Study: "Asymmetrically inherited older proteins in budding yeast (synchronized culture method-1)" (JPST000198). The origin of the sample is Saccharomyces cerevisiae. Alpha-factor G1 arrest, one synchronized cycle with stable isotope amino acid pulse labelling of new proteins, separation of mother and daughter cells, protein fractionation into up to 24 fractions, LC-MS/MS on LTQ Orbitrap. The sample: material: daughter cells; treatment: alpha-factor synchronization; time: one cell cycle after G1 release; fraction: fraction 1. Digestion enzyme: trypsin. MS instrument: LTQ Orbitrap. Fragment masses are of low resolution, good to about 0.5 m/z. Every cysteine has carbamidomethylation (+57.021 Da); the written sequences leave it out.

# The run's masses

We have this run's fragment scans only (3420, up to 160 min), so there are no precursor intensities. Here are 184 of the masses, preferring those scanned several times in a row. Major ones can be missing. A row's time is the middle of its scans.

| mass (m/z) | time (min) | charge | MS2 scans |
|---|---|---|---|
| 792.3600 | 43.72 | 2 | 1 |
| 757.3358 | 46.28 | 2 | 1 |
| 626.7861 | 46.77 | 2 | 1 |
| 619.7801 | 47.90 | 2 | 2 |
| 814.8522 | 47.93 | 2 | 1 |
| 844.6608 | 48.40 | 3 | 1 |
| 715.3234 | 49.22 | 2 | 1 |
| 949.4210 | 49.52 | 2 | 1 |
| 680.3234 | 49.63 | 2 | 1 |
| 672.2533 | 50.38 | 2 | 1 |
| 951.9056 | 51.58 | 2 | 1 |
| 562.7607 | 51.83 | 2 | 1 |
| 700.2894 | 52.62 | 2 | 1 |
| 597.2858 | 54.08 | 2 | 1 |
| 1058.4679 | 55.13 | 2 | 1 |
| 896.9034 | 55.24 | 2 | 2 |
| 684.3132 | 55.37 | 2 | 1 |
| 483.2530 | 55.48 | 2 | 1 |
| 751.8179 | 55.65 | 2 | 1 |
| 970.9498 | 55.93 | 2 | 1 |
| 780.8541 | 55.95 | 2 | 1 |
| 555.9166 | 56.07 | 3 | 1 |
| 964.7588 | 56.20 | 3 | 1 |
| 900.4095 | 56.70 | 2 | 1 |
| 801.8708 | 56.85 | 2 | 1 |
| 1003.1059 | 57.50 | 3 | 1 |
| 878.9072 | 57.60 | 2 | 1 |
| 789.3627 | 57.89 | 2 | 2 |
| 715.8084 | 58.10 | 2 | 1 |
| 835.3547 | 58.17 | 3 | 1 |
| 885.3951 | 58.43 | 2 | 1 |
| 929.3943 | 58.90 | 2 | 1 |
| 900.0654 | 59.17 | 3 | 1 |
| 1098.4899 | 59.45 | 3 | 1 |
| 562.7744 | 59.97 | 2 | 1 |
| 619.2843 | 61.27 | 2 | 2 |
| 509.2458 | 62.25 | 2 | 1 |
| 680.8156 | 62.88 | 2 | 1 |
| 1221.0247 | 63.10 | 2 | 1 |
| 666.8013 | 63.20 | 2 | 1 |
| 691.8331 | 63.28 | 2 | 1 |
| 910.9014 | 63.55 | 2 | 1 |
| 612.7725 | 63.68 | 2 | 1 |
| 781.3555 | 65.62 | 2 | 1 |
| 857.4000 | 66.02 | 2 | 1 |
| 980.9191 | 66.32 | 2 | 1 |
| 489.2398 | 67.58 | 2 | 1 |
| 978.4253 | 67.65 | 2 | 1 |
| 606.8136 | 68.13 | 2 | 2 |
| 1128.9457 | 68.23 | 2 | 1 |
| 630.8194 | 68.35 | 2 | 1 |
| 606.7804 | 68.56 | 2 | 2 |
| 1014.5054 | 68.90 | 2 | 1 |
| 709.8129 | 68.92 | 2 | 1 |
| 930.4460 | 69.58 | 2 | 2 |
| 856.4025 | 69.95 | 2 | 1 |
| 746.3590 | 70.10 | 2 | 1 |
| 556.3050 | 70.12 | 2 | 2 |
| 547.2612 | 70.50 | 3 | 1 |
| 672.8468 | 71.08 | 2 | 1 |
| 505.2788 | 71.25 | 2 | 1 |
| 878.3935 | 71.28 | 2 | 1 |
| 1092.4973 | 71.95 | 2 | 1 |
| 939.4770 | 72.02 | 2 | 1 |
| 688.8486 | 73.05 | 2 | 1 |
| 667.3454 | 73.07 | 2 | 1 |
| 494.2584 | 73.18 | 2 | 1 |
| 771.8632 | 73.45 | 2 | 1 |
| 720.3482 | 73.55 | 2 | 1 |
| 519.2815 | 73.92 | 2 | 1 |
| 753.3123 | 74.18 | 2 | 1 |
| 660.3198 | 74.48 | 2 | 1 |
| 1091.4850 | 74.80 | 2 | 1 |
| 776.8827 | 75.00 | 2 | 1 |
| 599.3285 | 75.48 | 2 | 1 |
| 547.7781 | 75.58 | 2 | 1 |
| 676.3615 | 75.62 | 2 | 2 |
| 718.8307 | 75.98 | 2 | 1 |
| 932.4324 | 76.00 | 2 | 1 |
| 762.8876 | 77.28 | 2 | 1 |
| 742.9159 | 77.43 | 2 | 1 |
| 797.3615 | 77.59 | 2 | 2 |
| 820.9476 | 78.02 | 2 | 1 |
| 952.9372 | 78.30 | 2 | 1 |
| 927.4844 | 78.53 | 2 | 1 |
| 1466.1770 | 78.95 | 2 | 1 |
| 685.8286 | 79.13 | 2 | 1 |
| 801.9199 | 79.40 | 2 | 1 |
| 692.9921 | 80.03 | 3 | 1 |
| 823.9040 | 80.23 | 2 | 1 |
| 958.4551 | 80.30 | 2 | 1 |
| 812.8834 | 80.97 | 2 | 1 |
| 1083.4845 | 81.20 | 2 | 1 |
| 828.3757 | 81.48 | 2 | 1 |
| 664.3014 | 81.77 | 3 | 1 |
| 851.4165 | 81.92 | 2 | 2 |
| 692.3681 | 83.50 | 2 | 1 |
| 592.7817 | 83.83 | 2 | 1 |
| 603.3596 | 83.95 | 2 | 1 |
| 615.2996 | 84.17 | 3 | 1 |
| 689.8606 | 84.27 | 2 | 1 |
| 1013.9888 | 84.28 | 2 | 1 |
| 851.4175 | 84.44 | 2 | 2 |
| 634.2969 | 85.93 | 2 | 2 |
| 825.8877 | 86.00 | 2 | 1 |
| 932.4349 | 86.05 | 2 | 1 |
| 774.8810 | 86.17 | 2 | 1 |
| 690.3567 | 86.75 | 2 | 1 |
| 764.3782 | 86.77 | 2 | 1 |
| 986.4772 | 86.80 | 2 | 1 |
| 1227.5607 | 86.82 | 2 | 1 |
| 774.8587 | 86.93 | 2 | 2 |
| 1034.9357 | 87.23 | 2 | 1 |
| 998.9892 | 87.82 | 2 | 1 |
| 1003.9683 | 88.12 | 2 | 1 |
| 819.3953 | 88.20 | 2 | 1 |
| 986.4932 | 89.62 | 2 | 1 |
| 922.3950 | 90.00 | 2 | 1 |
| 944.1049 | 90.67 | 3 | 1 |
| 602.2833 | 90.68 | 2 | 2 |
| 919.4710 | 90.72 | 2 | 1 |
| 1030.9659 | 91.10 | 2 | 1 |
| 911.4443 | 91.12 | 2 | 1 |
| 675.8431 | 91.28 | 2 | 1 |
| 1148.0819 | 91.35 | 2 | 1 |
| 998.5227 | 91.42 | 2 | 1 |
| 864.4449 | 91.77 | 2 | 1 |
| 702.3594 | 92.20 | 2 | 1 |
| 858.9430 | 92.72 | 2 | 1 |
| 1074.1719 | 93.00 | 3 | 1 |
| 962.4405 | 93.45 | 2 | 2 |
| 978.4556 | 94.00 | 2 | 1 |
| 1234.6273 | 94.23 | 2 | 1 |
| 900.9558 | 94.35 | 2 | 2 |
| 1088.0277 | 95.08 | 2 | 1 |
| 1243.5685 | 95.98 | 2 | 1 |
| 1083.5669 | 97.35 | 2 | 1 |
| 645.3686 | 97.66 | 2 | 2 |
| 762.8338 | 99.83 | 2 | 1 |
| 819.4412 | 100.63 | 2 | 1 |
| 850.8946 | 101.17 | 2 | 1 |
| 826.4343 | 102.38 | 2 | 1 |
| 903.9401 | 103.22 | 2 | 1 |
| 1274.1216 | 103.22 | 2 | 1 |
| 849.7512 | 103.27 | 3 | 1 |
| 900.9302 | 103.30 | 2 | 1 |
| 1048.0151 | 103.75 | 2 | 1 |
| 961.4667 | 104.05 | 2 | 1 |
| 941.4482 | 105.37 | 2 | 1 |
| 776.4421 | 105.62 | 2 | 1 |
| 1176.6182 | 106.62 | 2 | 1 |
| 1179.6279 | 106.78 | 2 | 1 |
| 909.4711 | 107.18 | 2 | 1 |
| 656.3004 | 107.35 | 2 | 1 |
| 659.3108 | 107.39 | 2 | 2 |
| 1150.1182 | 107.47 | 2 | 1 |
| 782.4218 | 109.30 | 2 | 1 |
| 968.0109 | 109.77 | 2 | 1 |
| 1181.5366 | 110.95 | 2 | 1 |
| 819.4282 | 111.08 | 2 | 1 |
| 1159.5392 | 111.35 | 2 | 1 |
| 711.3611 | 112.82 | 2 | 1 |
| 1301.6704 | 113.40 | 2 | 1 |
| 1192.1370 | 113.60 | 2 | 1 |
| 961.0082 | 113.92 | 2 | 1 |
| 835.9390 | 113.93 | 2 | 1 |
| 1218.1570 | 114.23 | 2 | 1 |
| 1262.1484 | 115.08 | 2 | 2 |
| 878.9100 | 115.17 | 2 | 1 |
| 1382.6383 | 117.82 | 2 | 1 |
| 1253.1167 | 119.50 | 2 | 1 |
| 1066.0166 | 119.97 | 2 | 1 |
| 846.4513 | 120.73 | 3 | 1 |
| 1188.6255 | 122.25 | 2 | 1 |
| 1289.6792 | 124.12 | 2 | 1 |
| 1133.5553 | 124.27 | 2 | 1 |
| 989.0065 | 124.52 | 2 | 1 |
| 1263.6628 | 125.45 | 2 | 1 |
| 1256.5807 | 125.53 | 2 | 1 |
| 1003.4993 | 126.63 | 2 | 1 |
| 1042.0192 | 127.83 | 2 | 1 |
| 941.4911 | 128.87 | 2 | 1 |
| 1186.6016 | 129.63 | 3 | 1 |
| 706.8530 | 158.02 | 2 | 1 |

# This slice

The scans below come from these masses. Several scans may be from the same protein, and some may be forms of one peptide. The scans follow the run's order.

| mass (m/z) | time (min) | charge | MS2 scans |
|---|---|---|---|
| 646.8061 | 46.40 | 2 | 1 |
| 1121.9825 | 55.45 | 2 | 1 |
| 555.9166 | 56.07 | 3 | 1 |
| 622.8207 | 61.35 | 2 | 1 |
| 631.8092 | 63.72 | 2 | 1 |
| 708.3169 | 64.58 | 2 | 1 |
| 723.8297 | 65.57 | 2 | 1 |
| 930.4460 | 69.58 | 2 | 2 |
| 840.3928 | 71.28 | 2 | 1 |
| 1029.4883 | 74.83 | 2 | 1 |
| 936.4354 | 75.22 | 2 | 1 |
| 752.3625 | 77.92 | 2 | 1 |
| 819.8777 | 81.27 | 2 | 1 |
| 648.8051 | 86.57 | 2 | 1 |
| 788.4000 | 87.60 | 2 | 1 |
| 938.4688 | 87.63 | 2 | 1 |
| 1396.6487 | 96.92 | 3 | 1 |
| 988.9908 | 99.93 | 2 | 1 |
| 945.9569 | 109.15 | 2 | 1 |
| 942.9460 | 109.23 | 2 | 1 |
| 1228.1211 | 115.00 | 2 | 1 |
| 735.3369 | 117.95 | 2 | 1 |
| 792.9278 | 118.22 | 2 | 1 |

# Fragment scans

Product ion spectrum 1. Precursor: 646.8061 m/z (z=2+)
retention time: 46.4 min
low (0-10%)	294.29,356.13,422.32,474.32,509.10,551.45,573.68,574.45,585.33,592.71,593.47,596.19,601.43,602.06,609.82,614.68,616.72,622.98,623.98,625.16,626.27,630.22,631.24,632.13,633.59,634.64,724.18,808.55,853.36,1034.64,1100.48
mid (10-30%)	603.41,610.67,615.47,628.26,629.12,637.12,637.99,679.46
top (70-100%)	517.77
Hits:
1. EEPEEQEQLR[Label:13C(6)] (prob. 0.99)
Protein: EH domain-containing and endocytosis protein 1 (EDE1, P34216)
Interpreted peaks: 294.29 y2, 356.13 b3, 422.32 y3, 509.10 y8-18^2, 517.77 y8^2, 551.45 y4, 679.46 y5, 808.55 y6, 853.36 b7-18, 1034.64 y8

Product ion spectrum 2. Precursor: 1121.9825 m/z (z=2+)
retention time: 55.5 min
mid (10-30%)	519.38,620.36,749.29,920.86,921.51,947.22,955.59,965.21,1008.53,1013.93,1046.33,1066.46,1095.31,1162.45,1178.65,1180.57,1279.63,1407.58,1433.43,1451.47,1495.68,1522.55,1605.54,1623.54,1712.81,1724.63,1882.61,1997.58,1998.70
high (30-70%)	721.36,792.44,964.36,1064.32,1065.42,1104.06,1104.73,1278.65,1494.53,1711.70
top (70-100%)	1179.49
Hits:
1. TDVSEGCSEVNGSEATTSADVK (prob. 0.99)
Protein: Conserved oligomeric Golgi complex subunit 3 (COG3, P40094)
Interpreted peaks: 519.38 y5, 620.36 y6, 721.36 y7, 749.29 b7, 792.44 y8, 920.86 y18^2, 921.51 y9, 947.22 b9-18, 955.59 y19-18^2, 964.36 y19^2, 1008.53 y10, 1013.93 y20^2, 1046.33 b10-18, 1064.32 b10, 1065.42 y11, 1066.46 y11 M+1, 1162.45 y12-17, 1178.65 b11, 1179.49 y12, 1180.57 y12 M+1, 1278.65 y13, 1279.63 y13 M+1, 1407.58 y14, 1433.43 b14-18, 1451.47 b14, 1494.53 y15, 1495.68 y15 M+1, 1522.55 b15, 1605.54 b16-18, 1623.54 b16, 1711.70 y17, 1712.81 y17 M+1, 1724.63 b17, 1882.61 b19, 1997.58 b20, 1998.70 b20 M+1

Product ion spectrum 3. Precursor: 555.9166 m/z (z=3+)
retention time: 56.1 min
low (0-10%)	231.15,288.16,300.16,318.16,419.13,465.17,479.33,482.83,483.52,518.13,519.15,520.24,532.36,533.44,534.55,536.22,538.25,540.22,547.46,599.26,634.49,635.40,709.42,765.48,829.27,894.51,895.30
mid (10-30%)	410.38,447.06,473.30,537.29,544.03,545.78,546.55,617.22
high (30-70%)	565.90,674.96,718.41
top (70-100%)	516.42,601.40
Hits:
1. DDSFAVPDGKDENTR (prob. 0.99)
Protein: Dicarboxylic amino acid permease (DIP5, P53388)
Interpreted peaks: 231.15 b2, 300.16 b3-18, 318.16 b3, 410.38 y7^2, 447.06 b4-18, 465.17 b4, 516.42 y9^2, 536.22 b5, 565.90 y10^2, 601.40 y11^2, 617.22 b6-18 or y5-17, 634.49 y5, 635.40 b6, 674.96 y12^2, 718.41 y13^2

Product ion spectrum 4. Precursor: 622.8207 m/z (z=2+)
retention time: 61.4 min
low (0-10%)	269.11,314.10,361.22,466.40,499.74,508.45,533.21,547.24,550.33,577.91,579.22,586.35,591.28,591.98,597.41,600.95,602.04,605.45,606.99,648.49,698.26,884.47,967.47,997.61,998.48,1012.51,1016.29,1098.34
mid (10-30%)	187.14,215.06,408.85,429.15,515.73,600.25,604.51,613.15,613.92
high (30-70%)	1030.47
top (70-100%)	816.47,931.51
Hits:
1. DVVDPATGELTK (prob. 0.99)
Protein: Serine/threonine-protein kinase PKH1 (PKH1, Q03407)
Interpreted peaks: 187.14 a2, 215.06 b2, 314.10 b3, 361.22 y3, 408.85 y8^2, 429.15 b4, 466.40 y9^2, 515.73 y10^2, 547.24 y5, 579.22 b6-18, 597.41 b6, 613.92 precursor-18^2, 698.26 b7, 816.47 y8, 884.47 b9, 931.51 y9, 997.61 b10, 998.48 b10 M+1, 1012.51 y10-18, 1030.47 y10

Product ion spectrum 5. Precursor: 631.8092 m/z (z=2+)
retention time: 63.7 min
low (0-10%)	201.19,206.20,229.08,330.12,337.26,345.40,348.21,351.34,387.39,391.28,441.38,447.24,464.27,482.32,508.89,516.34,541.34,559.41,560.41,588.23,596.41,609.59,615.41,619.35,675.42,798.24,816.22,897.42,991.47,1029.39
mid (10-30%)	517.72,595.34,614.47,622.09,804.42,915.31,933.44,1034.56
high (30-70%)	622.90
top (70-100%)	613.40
Hits:
1. DLTEEDIVNSK (prob. 0.99)
Protein: Serine/threonine-protein phosphatase 2B catalytic subunit A2 (CMP2, P14747)
Interpreted peaks: 201.19 a2, 229.08 b2, 348.21 y3, 447.24 y4, 517.72 y9^2, 588.23 b5, 622.90 precursor-18^2, 675.42 y6, 798.24 b7-18, 804.42 y7, 816.22 b7, 897.42 b8-18, 915.31 b8, 933.44 y8, 1029.39 b9, 1034.56 y9

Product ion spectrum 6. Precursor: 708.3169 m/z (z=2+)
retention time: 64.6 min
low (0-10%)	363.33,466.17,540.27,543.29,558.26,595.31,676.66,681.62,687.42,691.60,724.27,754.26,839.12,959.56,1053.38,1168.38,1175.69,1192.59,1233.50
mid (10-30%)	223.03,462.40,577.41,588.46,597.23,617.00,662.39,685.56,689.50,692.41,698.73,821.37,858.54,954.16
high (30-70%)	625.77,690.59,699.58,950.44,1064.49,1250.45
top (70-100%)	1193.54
Hits:
1. K[Label:13C(6)]LDVDDEENEGF (prob. 0.99)
Protein: Multiple RNA-binding domain-containing protein 1 (MRD1, Q06106)
Interpreted peaks: 223.03 y2, 363.33 b3, 462.40 b4, 466.17 y4, 577.41 b5, 595.31 y5, 597.23 b10^2, 625.77 b11^2, 692.41 b6, 699.58 precursor-18^2, 724.27 y6, 821.37 b7, 839.12 y7, 950.44 b8, 954.16 y8, 1053.38 y9, 1064.49 b9, 1168.38 y10, 1175.69 b10-18, 1193.54 b10, 1233.50 b11-17, 1250.45 b11

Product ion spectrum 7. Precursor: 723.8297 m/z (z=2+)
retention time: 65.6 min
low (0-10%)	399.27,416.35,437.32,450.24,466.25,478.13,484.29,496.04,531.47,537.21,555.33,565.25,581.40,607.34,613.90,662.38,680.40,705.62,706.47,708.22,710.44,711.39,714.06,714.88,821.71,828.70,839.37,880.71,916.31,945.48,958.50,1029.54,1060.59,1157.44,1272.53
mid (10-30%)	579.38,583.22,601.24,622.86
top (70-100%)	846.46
Hits:
1. SDSPDVPSMDQIR (prob. 0.99)
Protein: Chromatin structure-remodeling complex protein RSC30 (RSC30, P38781)
Interpreted peaks: 579.38 y10^2, 583.22 b6-18, 601.24 b6, 613.90 y11-18^2, 622.86 y11^2, 714.88 precursor-18^2, 846.46 y7, 916.31 b9, 945.48 y8, 1157.44 y10

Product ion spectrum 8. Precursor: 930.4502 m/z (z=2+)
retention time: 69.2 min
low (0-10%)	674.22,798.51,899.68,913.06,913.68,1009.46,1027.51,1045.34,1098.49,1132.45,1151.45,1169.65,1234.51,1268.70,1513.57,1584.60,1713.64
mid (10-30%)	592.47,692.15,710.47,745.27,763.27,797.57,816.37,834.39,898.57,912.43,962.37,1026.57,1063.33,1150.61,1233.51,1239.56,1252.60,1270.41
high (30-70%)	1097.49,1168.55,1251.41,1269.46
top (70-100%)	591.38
Hits:
1. SDTDTTAAAQTSLPFAEK[Label:13C(6)] (prob. 0.90)
Protein: Epsin-5 (ENT5, Q03769)
Interpreted peaks: 674.22 b7-18, 692.15 b7, 710.47 y6, 745.27 b8-18, 763.27 b8, 797.57 y7, 798.51 y7 M+1, 816.37 b9-18, 834.39 b9, 898.57 y8, 899.68 y8 M+1, 962.37 b10, 1009.46 y9-17, 1026.57 y9, 1027.51 y9 M+1, 1045.34 b11-18, 1063.33 b11, 1097.49 y10, 1098.49 y10 M+1, 1132.45 b12-18, 1150.61 b12 or y11-18, 1168.55 y11, 1169.65 y11 M+1, 1239.56 y12

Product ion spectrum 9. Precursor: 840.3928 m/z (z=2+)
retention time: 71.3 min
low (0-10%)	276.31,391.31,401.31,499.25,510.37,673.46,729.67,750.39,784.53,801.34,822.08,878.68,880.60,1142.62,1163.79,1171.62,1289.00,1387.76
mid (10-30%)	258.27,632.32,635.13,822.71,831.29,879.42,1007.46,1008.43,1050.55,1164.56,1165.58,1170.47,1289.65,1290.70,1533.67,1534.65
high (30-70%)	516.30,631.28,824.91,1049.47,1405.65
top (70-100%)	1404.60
Hits:
1. R[Label:13C(6)]DEDDLEQYLDEK[Label:13C(6)] (prob. 0.55)
Protein: Transcription factor SPN1 (SPN1, Q06505), if the peptide is right
Interpreted peaks: 401.31 y6^2, 510.37 y4, 673.46 y5, 750.39 b6, 784.53 y6-17, 801.34 y6, 831.29 precursor-18^2, 879.42 b7, 880.60 b7 M+1, 1007.46 b8, 1008.43 b8 M+1, 1142.62 a9, 1170.47 b9, 1171.62 b9 M+1

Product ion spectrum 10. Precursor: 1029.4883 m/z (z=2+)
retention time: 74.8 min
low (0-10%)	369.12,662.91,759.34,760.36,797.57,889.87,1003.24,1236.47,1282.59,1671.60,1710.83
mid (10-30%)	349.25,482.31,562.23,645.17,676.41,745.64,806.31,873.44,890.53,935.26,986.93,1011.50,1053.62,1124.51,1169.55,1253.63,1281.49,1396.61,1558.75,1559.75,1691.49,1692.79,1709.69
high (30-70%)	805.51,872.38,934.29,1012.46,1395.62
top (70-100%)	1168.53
Hits:
1. EQEIYNIDLEENNVSSR[Label:13C(6)] (prob. 0.90)
Protein: Dicarboxylic amino acid permease (DIP5, P53388)
Interpreted peaks: 369.12 b3-18, 482.31 b4-18, 645.17 b5-18, 759.34 b6-18, 872.38 b7-18, 890.53 b7, 1053.62 y9, 1168.53 y10, 1169.55 y10 M+1, 1281.49 y11, 1282.59 y11 M+1, 1395.62 y12, 1396.61 y12 M+1, 1558.75 y13, 1559.75 y13 M+1, 1671.60 y14

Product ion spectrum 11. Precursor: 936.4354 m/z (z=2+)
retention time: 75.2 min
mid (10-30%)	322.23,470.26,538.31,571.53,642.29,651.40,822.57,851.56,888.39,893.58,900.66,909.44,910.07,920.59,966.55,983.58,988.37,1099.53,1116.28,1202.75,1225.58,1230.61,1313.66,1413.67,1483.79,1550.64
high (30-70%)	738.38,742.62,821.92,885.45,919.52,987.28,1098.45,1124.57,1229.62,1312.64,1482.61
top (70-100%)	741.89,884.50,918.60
Hits:
1. ENNTTSTGTDLSITDFR (prob. 0.99)
Protein: Conserved oligomeric Golgi complex subunit 7 (COG7, P53195)
Interpreted peaks: 322.23 y2, 538.31 y4, 651.40 y5, 738.38 y6, 851.56 y7, 888.39 b9-18, 966.55 y8, 1124.57 y10, 1225.58 y11, 1312.64 y12, 1313.66 y12 M+1, 1413.67 y13, 1550.64 b15

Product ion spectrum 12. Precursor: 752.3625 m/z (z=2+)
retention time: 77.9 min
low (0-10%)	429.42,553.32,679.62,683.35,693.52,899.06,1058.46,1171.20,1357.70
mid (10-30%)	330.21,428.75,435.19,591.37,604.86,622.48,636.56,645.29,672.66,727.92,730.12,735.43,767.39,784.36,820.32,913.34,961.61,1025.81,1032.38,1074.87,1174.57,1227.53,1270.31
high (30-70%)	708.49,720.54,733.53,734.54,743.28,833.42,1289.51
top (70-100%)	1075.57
Hits:
1. DVDVNQLEEEVSK (prob. 0.99)
Protein: 60S ribosome subunit biogenesis protein NOP8 (NOP8, Q08287)
Interpreted peaks: 330.21 b3, 429.42 b4, 591.37 y5, 636.56 y11-18^2, 645.29 y11^2, 720.54 y6, 743.28 precursor-18^2, 767.39 b7-17, 784.36 b7, 833.42 y7, 913.34 b8, 961.61 y8, 1058.46 y9-17, 1075.57 y9, 1174.57 y10, 1289.51 y11, 1357.70 b12

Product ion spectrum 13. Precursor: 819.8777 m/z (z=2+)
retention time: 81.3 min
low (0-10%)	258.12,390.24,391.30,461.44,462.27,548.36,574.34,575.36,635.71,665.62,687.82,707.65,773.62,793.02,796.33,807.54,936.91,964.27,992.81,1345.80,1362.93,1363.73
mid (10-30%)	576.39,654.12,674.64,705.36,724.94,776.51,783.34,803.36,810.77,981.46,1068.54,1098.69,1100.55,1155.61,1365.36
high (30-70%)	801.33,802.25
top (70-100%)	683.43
Hits:
1. DGTPISSFENSIDEK (prob. 0.99)
Protein: Regulator of Ty1 transposition protein 107 (RTT107, P38850)
Interpreted peaks: 258.12 y2-18, 391.30 y3, 574.34 y5-17, 674.64 y12-18^2, 683.43 y12^2, 705.36 y6, 724.94 y13-18^2, 810.77 precursor-18^2, 981.46 y8, 1068.54 y9, 1155.61 y10

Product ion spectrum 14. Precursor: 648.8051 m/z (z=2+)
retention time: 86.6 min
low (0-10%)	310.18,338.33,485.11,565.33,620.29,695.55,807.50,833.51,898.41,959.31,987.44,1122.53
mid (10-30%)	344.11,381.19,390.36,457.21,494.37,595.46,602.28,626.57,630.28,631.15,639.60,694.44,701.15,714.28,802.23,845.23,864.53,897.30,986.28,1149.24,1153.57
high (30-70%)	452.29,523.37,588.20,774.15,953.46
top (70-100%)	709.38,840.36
Hits:
1. DDIIMWANYR (prob. 0.99)
Protein: Mitochondrial-processing peptidase subunit beta (MAS1, P10507)
Interpreted peaks: 338.33 y2, 344.11 b3, 452.29 y3, 457.21 b4, 523.37 y4, 588.20 b5, 639.60 precursor-18^2, 709.38 y5, 774.15 b6, 840.36 y6, 845.23 b7, 953.46 y7, 959.31 b8, 1122.53 b9

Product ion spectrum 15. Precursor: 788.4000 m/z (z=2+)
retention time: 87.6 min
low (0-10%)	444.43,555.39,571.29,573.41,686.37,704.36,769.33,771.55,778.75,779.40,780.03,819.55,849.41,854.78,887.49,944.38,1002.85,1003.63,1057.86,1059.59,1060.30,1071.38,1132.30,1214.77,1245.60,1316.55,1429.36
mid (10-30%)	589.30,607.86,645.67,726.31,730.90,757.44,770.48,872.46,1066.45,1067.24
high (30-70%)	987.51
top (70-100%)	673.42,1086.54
Hits:
1. DDMKVDDAIELALK (prob. 0.99)
Protein: Proteasome subunit alpha type-3 (PRE9, P23638)
Interpreted peaks: 444.43 y4, 555.39 y5-18, 571.29 b5-18, 573.41 y5, 589.30 b5, 607.86 y11^2, 673.42 y12^2, 686.37 y6, 704.36 b6, 730.90 y13^2, 757.44 y7, 779.40 precursor-18^2, 872.46 y8, 987.51 y9, 1086.54 y10, 1132.30 b10, 1214.77 y11, 1245.60 b11, 1316.55 b12

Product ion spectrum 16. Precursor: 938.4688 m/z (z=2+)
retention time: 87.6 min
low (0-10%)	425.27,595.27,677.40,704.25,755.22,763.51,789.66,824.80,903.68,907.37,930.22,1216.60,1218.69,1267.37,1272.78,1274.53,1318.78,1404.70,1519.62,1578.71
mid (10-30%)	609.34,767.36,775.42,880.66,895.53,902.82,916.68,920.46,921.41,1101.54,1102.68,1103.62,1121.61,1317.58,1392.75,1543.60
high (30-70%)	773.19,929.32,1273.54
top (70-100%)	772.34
Hits:
1. NLEDSPVGLENVALDYK (prob. 0.90)
Protein: Serine/threonine-protein kinase PKH1 (PKH1, Q03407)
Interpreted peaks: 425.27 y3, 609.34 y5, 755.22 b7, 824.80 y15^2, 907.37 b9-18, 929.32 precursor-18^2, 1121.61 y10, 1267.37 b12, 1317.58 y12, 1318.78 y12 M+1, 1404.70 y13, 1519.62 y14

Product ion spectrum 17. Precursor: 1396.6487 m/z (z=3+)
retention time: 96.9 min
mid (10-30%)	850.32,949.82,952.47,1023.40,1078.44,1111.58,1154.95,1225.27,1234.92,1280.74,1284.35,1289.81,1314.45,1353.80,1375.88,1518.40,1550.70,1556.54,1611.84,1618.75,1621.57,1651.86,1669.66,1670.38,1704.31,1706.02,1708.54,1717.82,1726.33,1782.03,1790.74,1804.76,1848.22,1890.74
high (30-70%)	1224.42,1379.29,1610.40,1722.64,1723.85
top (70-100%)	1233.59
Hits:
1. DNTGNLSHIPGEWEATPATASTDVLSNETTEVIEDGSTTK (prob. 0.90)
Protein: EH domain-containing and endocytosis protein 1 (EDE1, P34216)
Interpreted peaks: 850.32 y8, 952.47 b9, 1078.44 y10, 1233.59 y24^2, 1284.35 y25^2, 1289.81 b25^2, 1550.70 b14, 1618.75 y31^2, 1621.57 b15, 1669.66 b32^2, 1722.64 b16, 1723.85 y16, 1726.33 b33^2, 1782.03 b34-18^2, 1790.74 b34^2, 1804.76 y17-18, 1848.22 b35^2, 1890.74 b18

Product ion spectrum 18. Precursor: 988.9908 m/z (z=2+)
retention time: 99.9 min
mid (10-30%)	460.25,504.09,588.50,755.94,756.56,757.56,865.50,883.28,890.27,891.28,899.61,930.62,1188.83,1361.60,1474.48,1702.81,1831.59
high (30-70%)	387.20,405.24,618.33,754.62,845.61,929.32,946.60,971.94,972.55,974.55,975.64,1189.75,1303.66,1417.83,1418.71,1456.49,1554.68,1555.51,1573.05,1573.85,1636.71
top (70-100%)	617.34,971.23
Hits:
1. LVESMNDTIEDILVEEK (prob. 0.99)
Protein: ATP-dependent RNA helicase DRS1 (DRS1, P32892)
Interpreted peaks: 387.20 y3-18, 405.24 y3, 617.34 y5, 618.33 y5 M+1, 845.61 y7, 883.28 y15^2, 890.27 b8, 974.55 y8, 975.64 y8 M+1, 1188.83 y10, 1303.66 y11, 1417.83 y12, 1418.71 y12 M+1

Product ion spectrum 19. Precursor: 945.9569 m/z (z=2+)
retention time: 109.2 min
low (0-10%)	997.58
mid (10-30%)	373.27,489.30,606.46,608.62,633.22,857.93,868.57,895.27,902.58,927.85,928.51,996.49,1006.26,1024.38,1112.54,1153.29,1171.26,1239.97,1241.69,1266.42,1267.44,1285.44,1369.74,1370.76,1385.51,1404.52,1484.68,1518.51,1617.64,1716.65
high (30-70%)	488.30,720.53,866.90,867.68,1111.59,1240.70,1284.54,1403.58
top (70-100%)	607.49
Hits:
1. ASFTDEEDEFILDVVR[Label:13C(6)] (prob. 0.99)
Protein: DNA-binding protein RAP1 (RAP1, P11938)
Interpreted peaks: 607.49 y5, 608.62 y5 M+1, 633.22 b6-18, 720.53 y6, 857.93 y14-18^2, 866.90 y14^2, 867.68 y7, 868.57 y7 M+1, 895.27 b8, 996.49 y8, 997.58 y8 M+1, 1006.26 b9-18, 1024.38 b9, 1111.59 y9, 1112.54 y9 M+1, 1153.29 b10-18, 1171.26 b10, 1240.70 y10, 1241.69 y10 M+1, 1266.42 b11-18, 1267.44 b11-18 M+1, 1284.54 b11, 1285.44 b11 M+1, 1369.74 y11, 1370.76 y11 M+1, 1484.68 y12

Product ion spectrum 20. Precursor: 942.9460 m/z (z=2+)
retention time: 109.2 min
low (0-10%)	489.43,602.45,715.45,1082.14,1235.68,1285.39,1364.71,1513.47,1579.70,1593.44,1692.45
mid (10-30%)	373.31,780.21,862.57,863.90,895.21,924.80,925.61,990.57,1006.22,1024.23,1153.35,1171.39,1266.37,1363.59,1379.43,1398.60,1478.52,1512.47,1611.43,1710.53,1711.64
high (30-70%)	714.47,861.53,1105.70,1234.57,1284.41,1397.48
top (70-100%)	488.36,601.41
Compared with scan 19, this peptide measures about 6.02 Da lighter. The peaks in common include scan 19's b8, b9, b10 and b11. Moved by the same mass: scan 19's y5 to 601.41, y6 to 714.47, y7 to 861.53, y8 to 990.57, y9 to 1105.70.
Hits:
1. ASFTDEEDEFILDVVR (prob. 0.99)
Protein: DNA-binding protein RAP1 (RAP1, P11938)
Interpreted peaks: 373.31 y3, 488.36 y4, 489.43 y4 M+1, 601.41 y5, 602.45 y5 M+1, 714.47 y6, 715.45 y6 M+1, 780.21 b7, 861.53 y7, 862.57 y7 M+1, 863.90 y14^2, 895.21 b8, 990.57 y8, 1006.22 b9-18, 1024.23 b9, 1105.70 y9, 1153.35 b10-18, 1171.39 b10, 1234.57 y10, 1235.68 y10 M+1, 1266.37 b11-18, 1284.41 b11, 1285.39 b11 M+1, 1363.59 y11, 1364.71 y11 M+1, 1379.43 b12-18, 1397.48 b12, 1398.60 b12 M+1, 1478.52 y12, 1512.47 b13, 1513.47 b13 M+1, 1579.70 y13, 1593.44 b14-18, 1611.43 b14, 1710.53 b15, 1711.64 b15 M+1

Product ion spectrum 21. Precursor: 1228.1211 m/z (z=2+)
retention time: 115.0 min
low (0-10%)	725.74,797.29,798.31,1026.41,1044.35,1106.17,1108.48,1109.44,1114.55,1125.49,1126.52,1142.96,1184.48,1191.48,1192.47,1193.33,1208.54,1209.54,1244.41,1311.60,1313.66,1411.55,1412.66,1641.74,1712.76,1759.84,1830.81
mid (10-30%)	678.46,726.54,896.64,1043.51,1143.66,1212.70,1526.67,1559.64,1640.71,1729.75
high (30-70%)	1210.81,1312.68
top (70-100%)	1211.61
Hits: none found

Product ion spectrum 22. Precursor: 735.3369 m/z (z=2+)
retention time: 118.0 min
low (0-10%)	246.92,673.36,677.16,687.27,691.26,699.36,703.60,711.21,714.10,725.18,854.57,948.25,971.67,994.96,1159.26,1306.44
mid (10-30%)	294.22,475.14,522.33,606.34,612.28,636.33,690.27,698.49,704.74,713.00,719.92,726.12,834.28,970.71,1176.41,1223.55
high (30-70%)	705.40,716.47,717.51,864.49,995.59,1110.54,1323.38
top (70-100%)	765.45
Hits:
1. DMLDMVENDLFK (prob. 0.99)
Protein: TATA-binding protein-associated factor MOT1 (MOT1, P32333)
Interpreted peaks: 246.92 b2, 294.22 y2, 475.14 b4, 522.33 y4, 606.34 b5, 612.28 y10^2, 636.33 y5, 687.27 b6-18, 705.40 b6, 726.12 precursor-18^2, 765.45 y6, 834.28 b7, 864.49 y7, 948.25 b8, 995.59 y8, 1110.54 y9, 1176.41 b10, 1223.55 y10, 1306.44 b11-17, 1323.38 b11

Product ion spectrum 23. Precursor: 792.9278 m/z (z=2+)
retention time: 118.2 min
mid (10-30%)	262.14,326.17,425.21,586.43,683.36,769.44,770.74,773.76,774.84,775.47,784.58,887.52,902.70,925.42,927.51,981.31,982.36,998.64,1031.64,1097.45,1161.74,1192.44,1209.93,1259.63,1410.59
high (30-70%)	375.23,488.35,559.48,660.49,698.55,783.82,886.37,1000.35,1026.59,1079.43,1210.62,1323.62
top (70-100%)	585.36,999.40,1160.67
Hits:
1. DPLVEEELTALLSR (prob. 0.99)
Protein: Essential for maintenance of the cell wall protein 1 (EMW1, P42842)
Interpreted peaks: 262.14 y2, 326.17 b3, 375.23 y3, 425.21 b4, 488.35 y4, 559.48 y5, 660.49 y6, 683.36 b6, 773.76 y7, 783.82 precursor-18^2, 902.70 y8, 925.42 b8, 1026.59 b9, 1031.64 y9, 1097.45 b10, 1160.67 y10, 1161.74 y10 M+1, 1210.62 b11, 1259.63 y11, 1323.62 b12, 1410.59 b13

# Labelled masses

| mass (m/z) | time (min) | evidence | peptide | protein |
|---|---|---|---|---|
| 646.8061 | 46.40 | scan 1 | EEPEEQEQLR[Label:13C(6)] | EDE1 |
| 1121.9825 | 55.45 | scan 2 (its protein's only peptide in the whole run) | TDVSEGCSEVNGSEATTSADVK | COG3 (rests on one peptide) |
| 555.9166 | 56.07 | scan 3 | DDSFAVPDGKDENTR | DIP5 |
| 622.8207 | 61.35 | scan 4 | DVVDPATGELTK | PKH1 |
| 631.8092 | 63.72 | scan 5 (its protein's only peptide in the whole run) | DLTEEDIVNSK | CMP2 (rests on one peptide) |
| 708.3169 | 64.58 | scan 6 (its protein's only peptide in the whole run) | K[Label:13C(6)]LDVDDEENEGF | MRD1 (rests on one peptide) |
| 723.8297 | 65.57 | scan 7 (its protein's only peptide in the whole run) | SDSPDVPSMDQIR | RSC30 (rests on one peptide) |
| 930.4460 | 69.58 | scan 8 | SDTDTTAAAQTSLPFAEK[Label:13C(6)] | ENT5 |
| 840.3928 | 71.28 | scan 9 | R[Label:13C(6)]DEDDLEQYLDEK[Label:13C(6)] (uncertain) | SPN1, if the peptide is right |
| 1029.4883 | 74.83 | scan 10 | EQEIYNIDLEENNVSSR[Label:13C(6)] | DIP5 |
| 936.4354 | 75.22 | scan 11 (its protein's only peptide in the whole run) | ENNTTSTGTDLSITDFR | COG7 (rests on one peptide) |
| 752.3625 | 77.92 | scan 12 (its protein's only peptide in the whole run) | DVDVNQLEEEVSK | NOP8 (rests on one peptide) |
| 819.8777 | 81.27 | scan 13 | DGTPISSFENSIDEK | RTT107 |
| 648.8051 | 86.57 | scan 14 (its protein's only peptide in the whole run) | DDIIMWANYR | MAS1 (rests on one peptide) |
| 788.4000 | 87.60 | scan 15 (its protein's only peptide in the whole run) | DDMKVDDAIELALK | PRE9 (rests on one peptide) |
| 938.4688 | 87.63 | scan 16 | NLEDSPVGLENVALDYK | PKH1 |
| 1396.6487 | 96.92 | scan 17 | DNTGNLSHIPGEWEATPATASTDVLSNETTEVIEDGSTTK | EDE1 |
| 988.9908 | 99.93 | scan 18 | LVESMNDTIEDILVEEK | DRS1 |
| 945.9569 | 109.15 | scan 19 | ASFTDEEDEFILDVVR[Label:13C(6)] | RAP1 |
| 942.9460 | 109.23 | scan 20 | ASFTDEEDEFILDVVR | RAP1 |
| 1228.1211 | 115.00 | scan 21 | unassigned | - |
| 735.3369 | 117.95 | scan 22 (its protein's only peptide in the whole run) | DMLDMVENDLFK | MOT1 (rests on one peptide) |
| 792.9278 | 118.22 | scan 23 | DPLVEEELTALLSR | EMW1 |

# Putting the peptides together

- Scans 1 and 17: 2 peptides of EH domain-containing and endocytosis protein 1 (EDE1, P34216). These scans cover residues 499-508 and 1044-1083 of its 1381 residues.
- Scans 3 and 10: 2 peptides of Dicarboxylic amino acid permease (DIP5, P53388). These scans cover residues 40-56 and 67-81 of its 608 residues.
- Scans 4 and 16: 2 peptides of Serine/threonine-protein kinase PKH1 (PKH1, Q03407). These scans cover residues 104-115 and 558-574 of its 766 residues.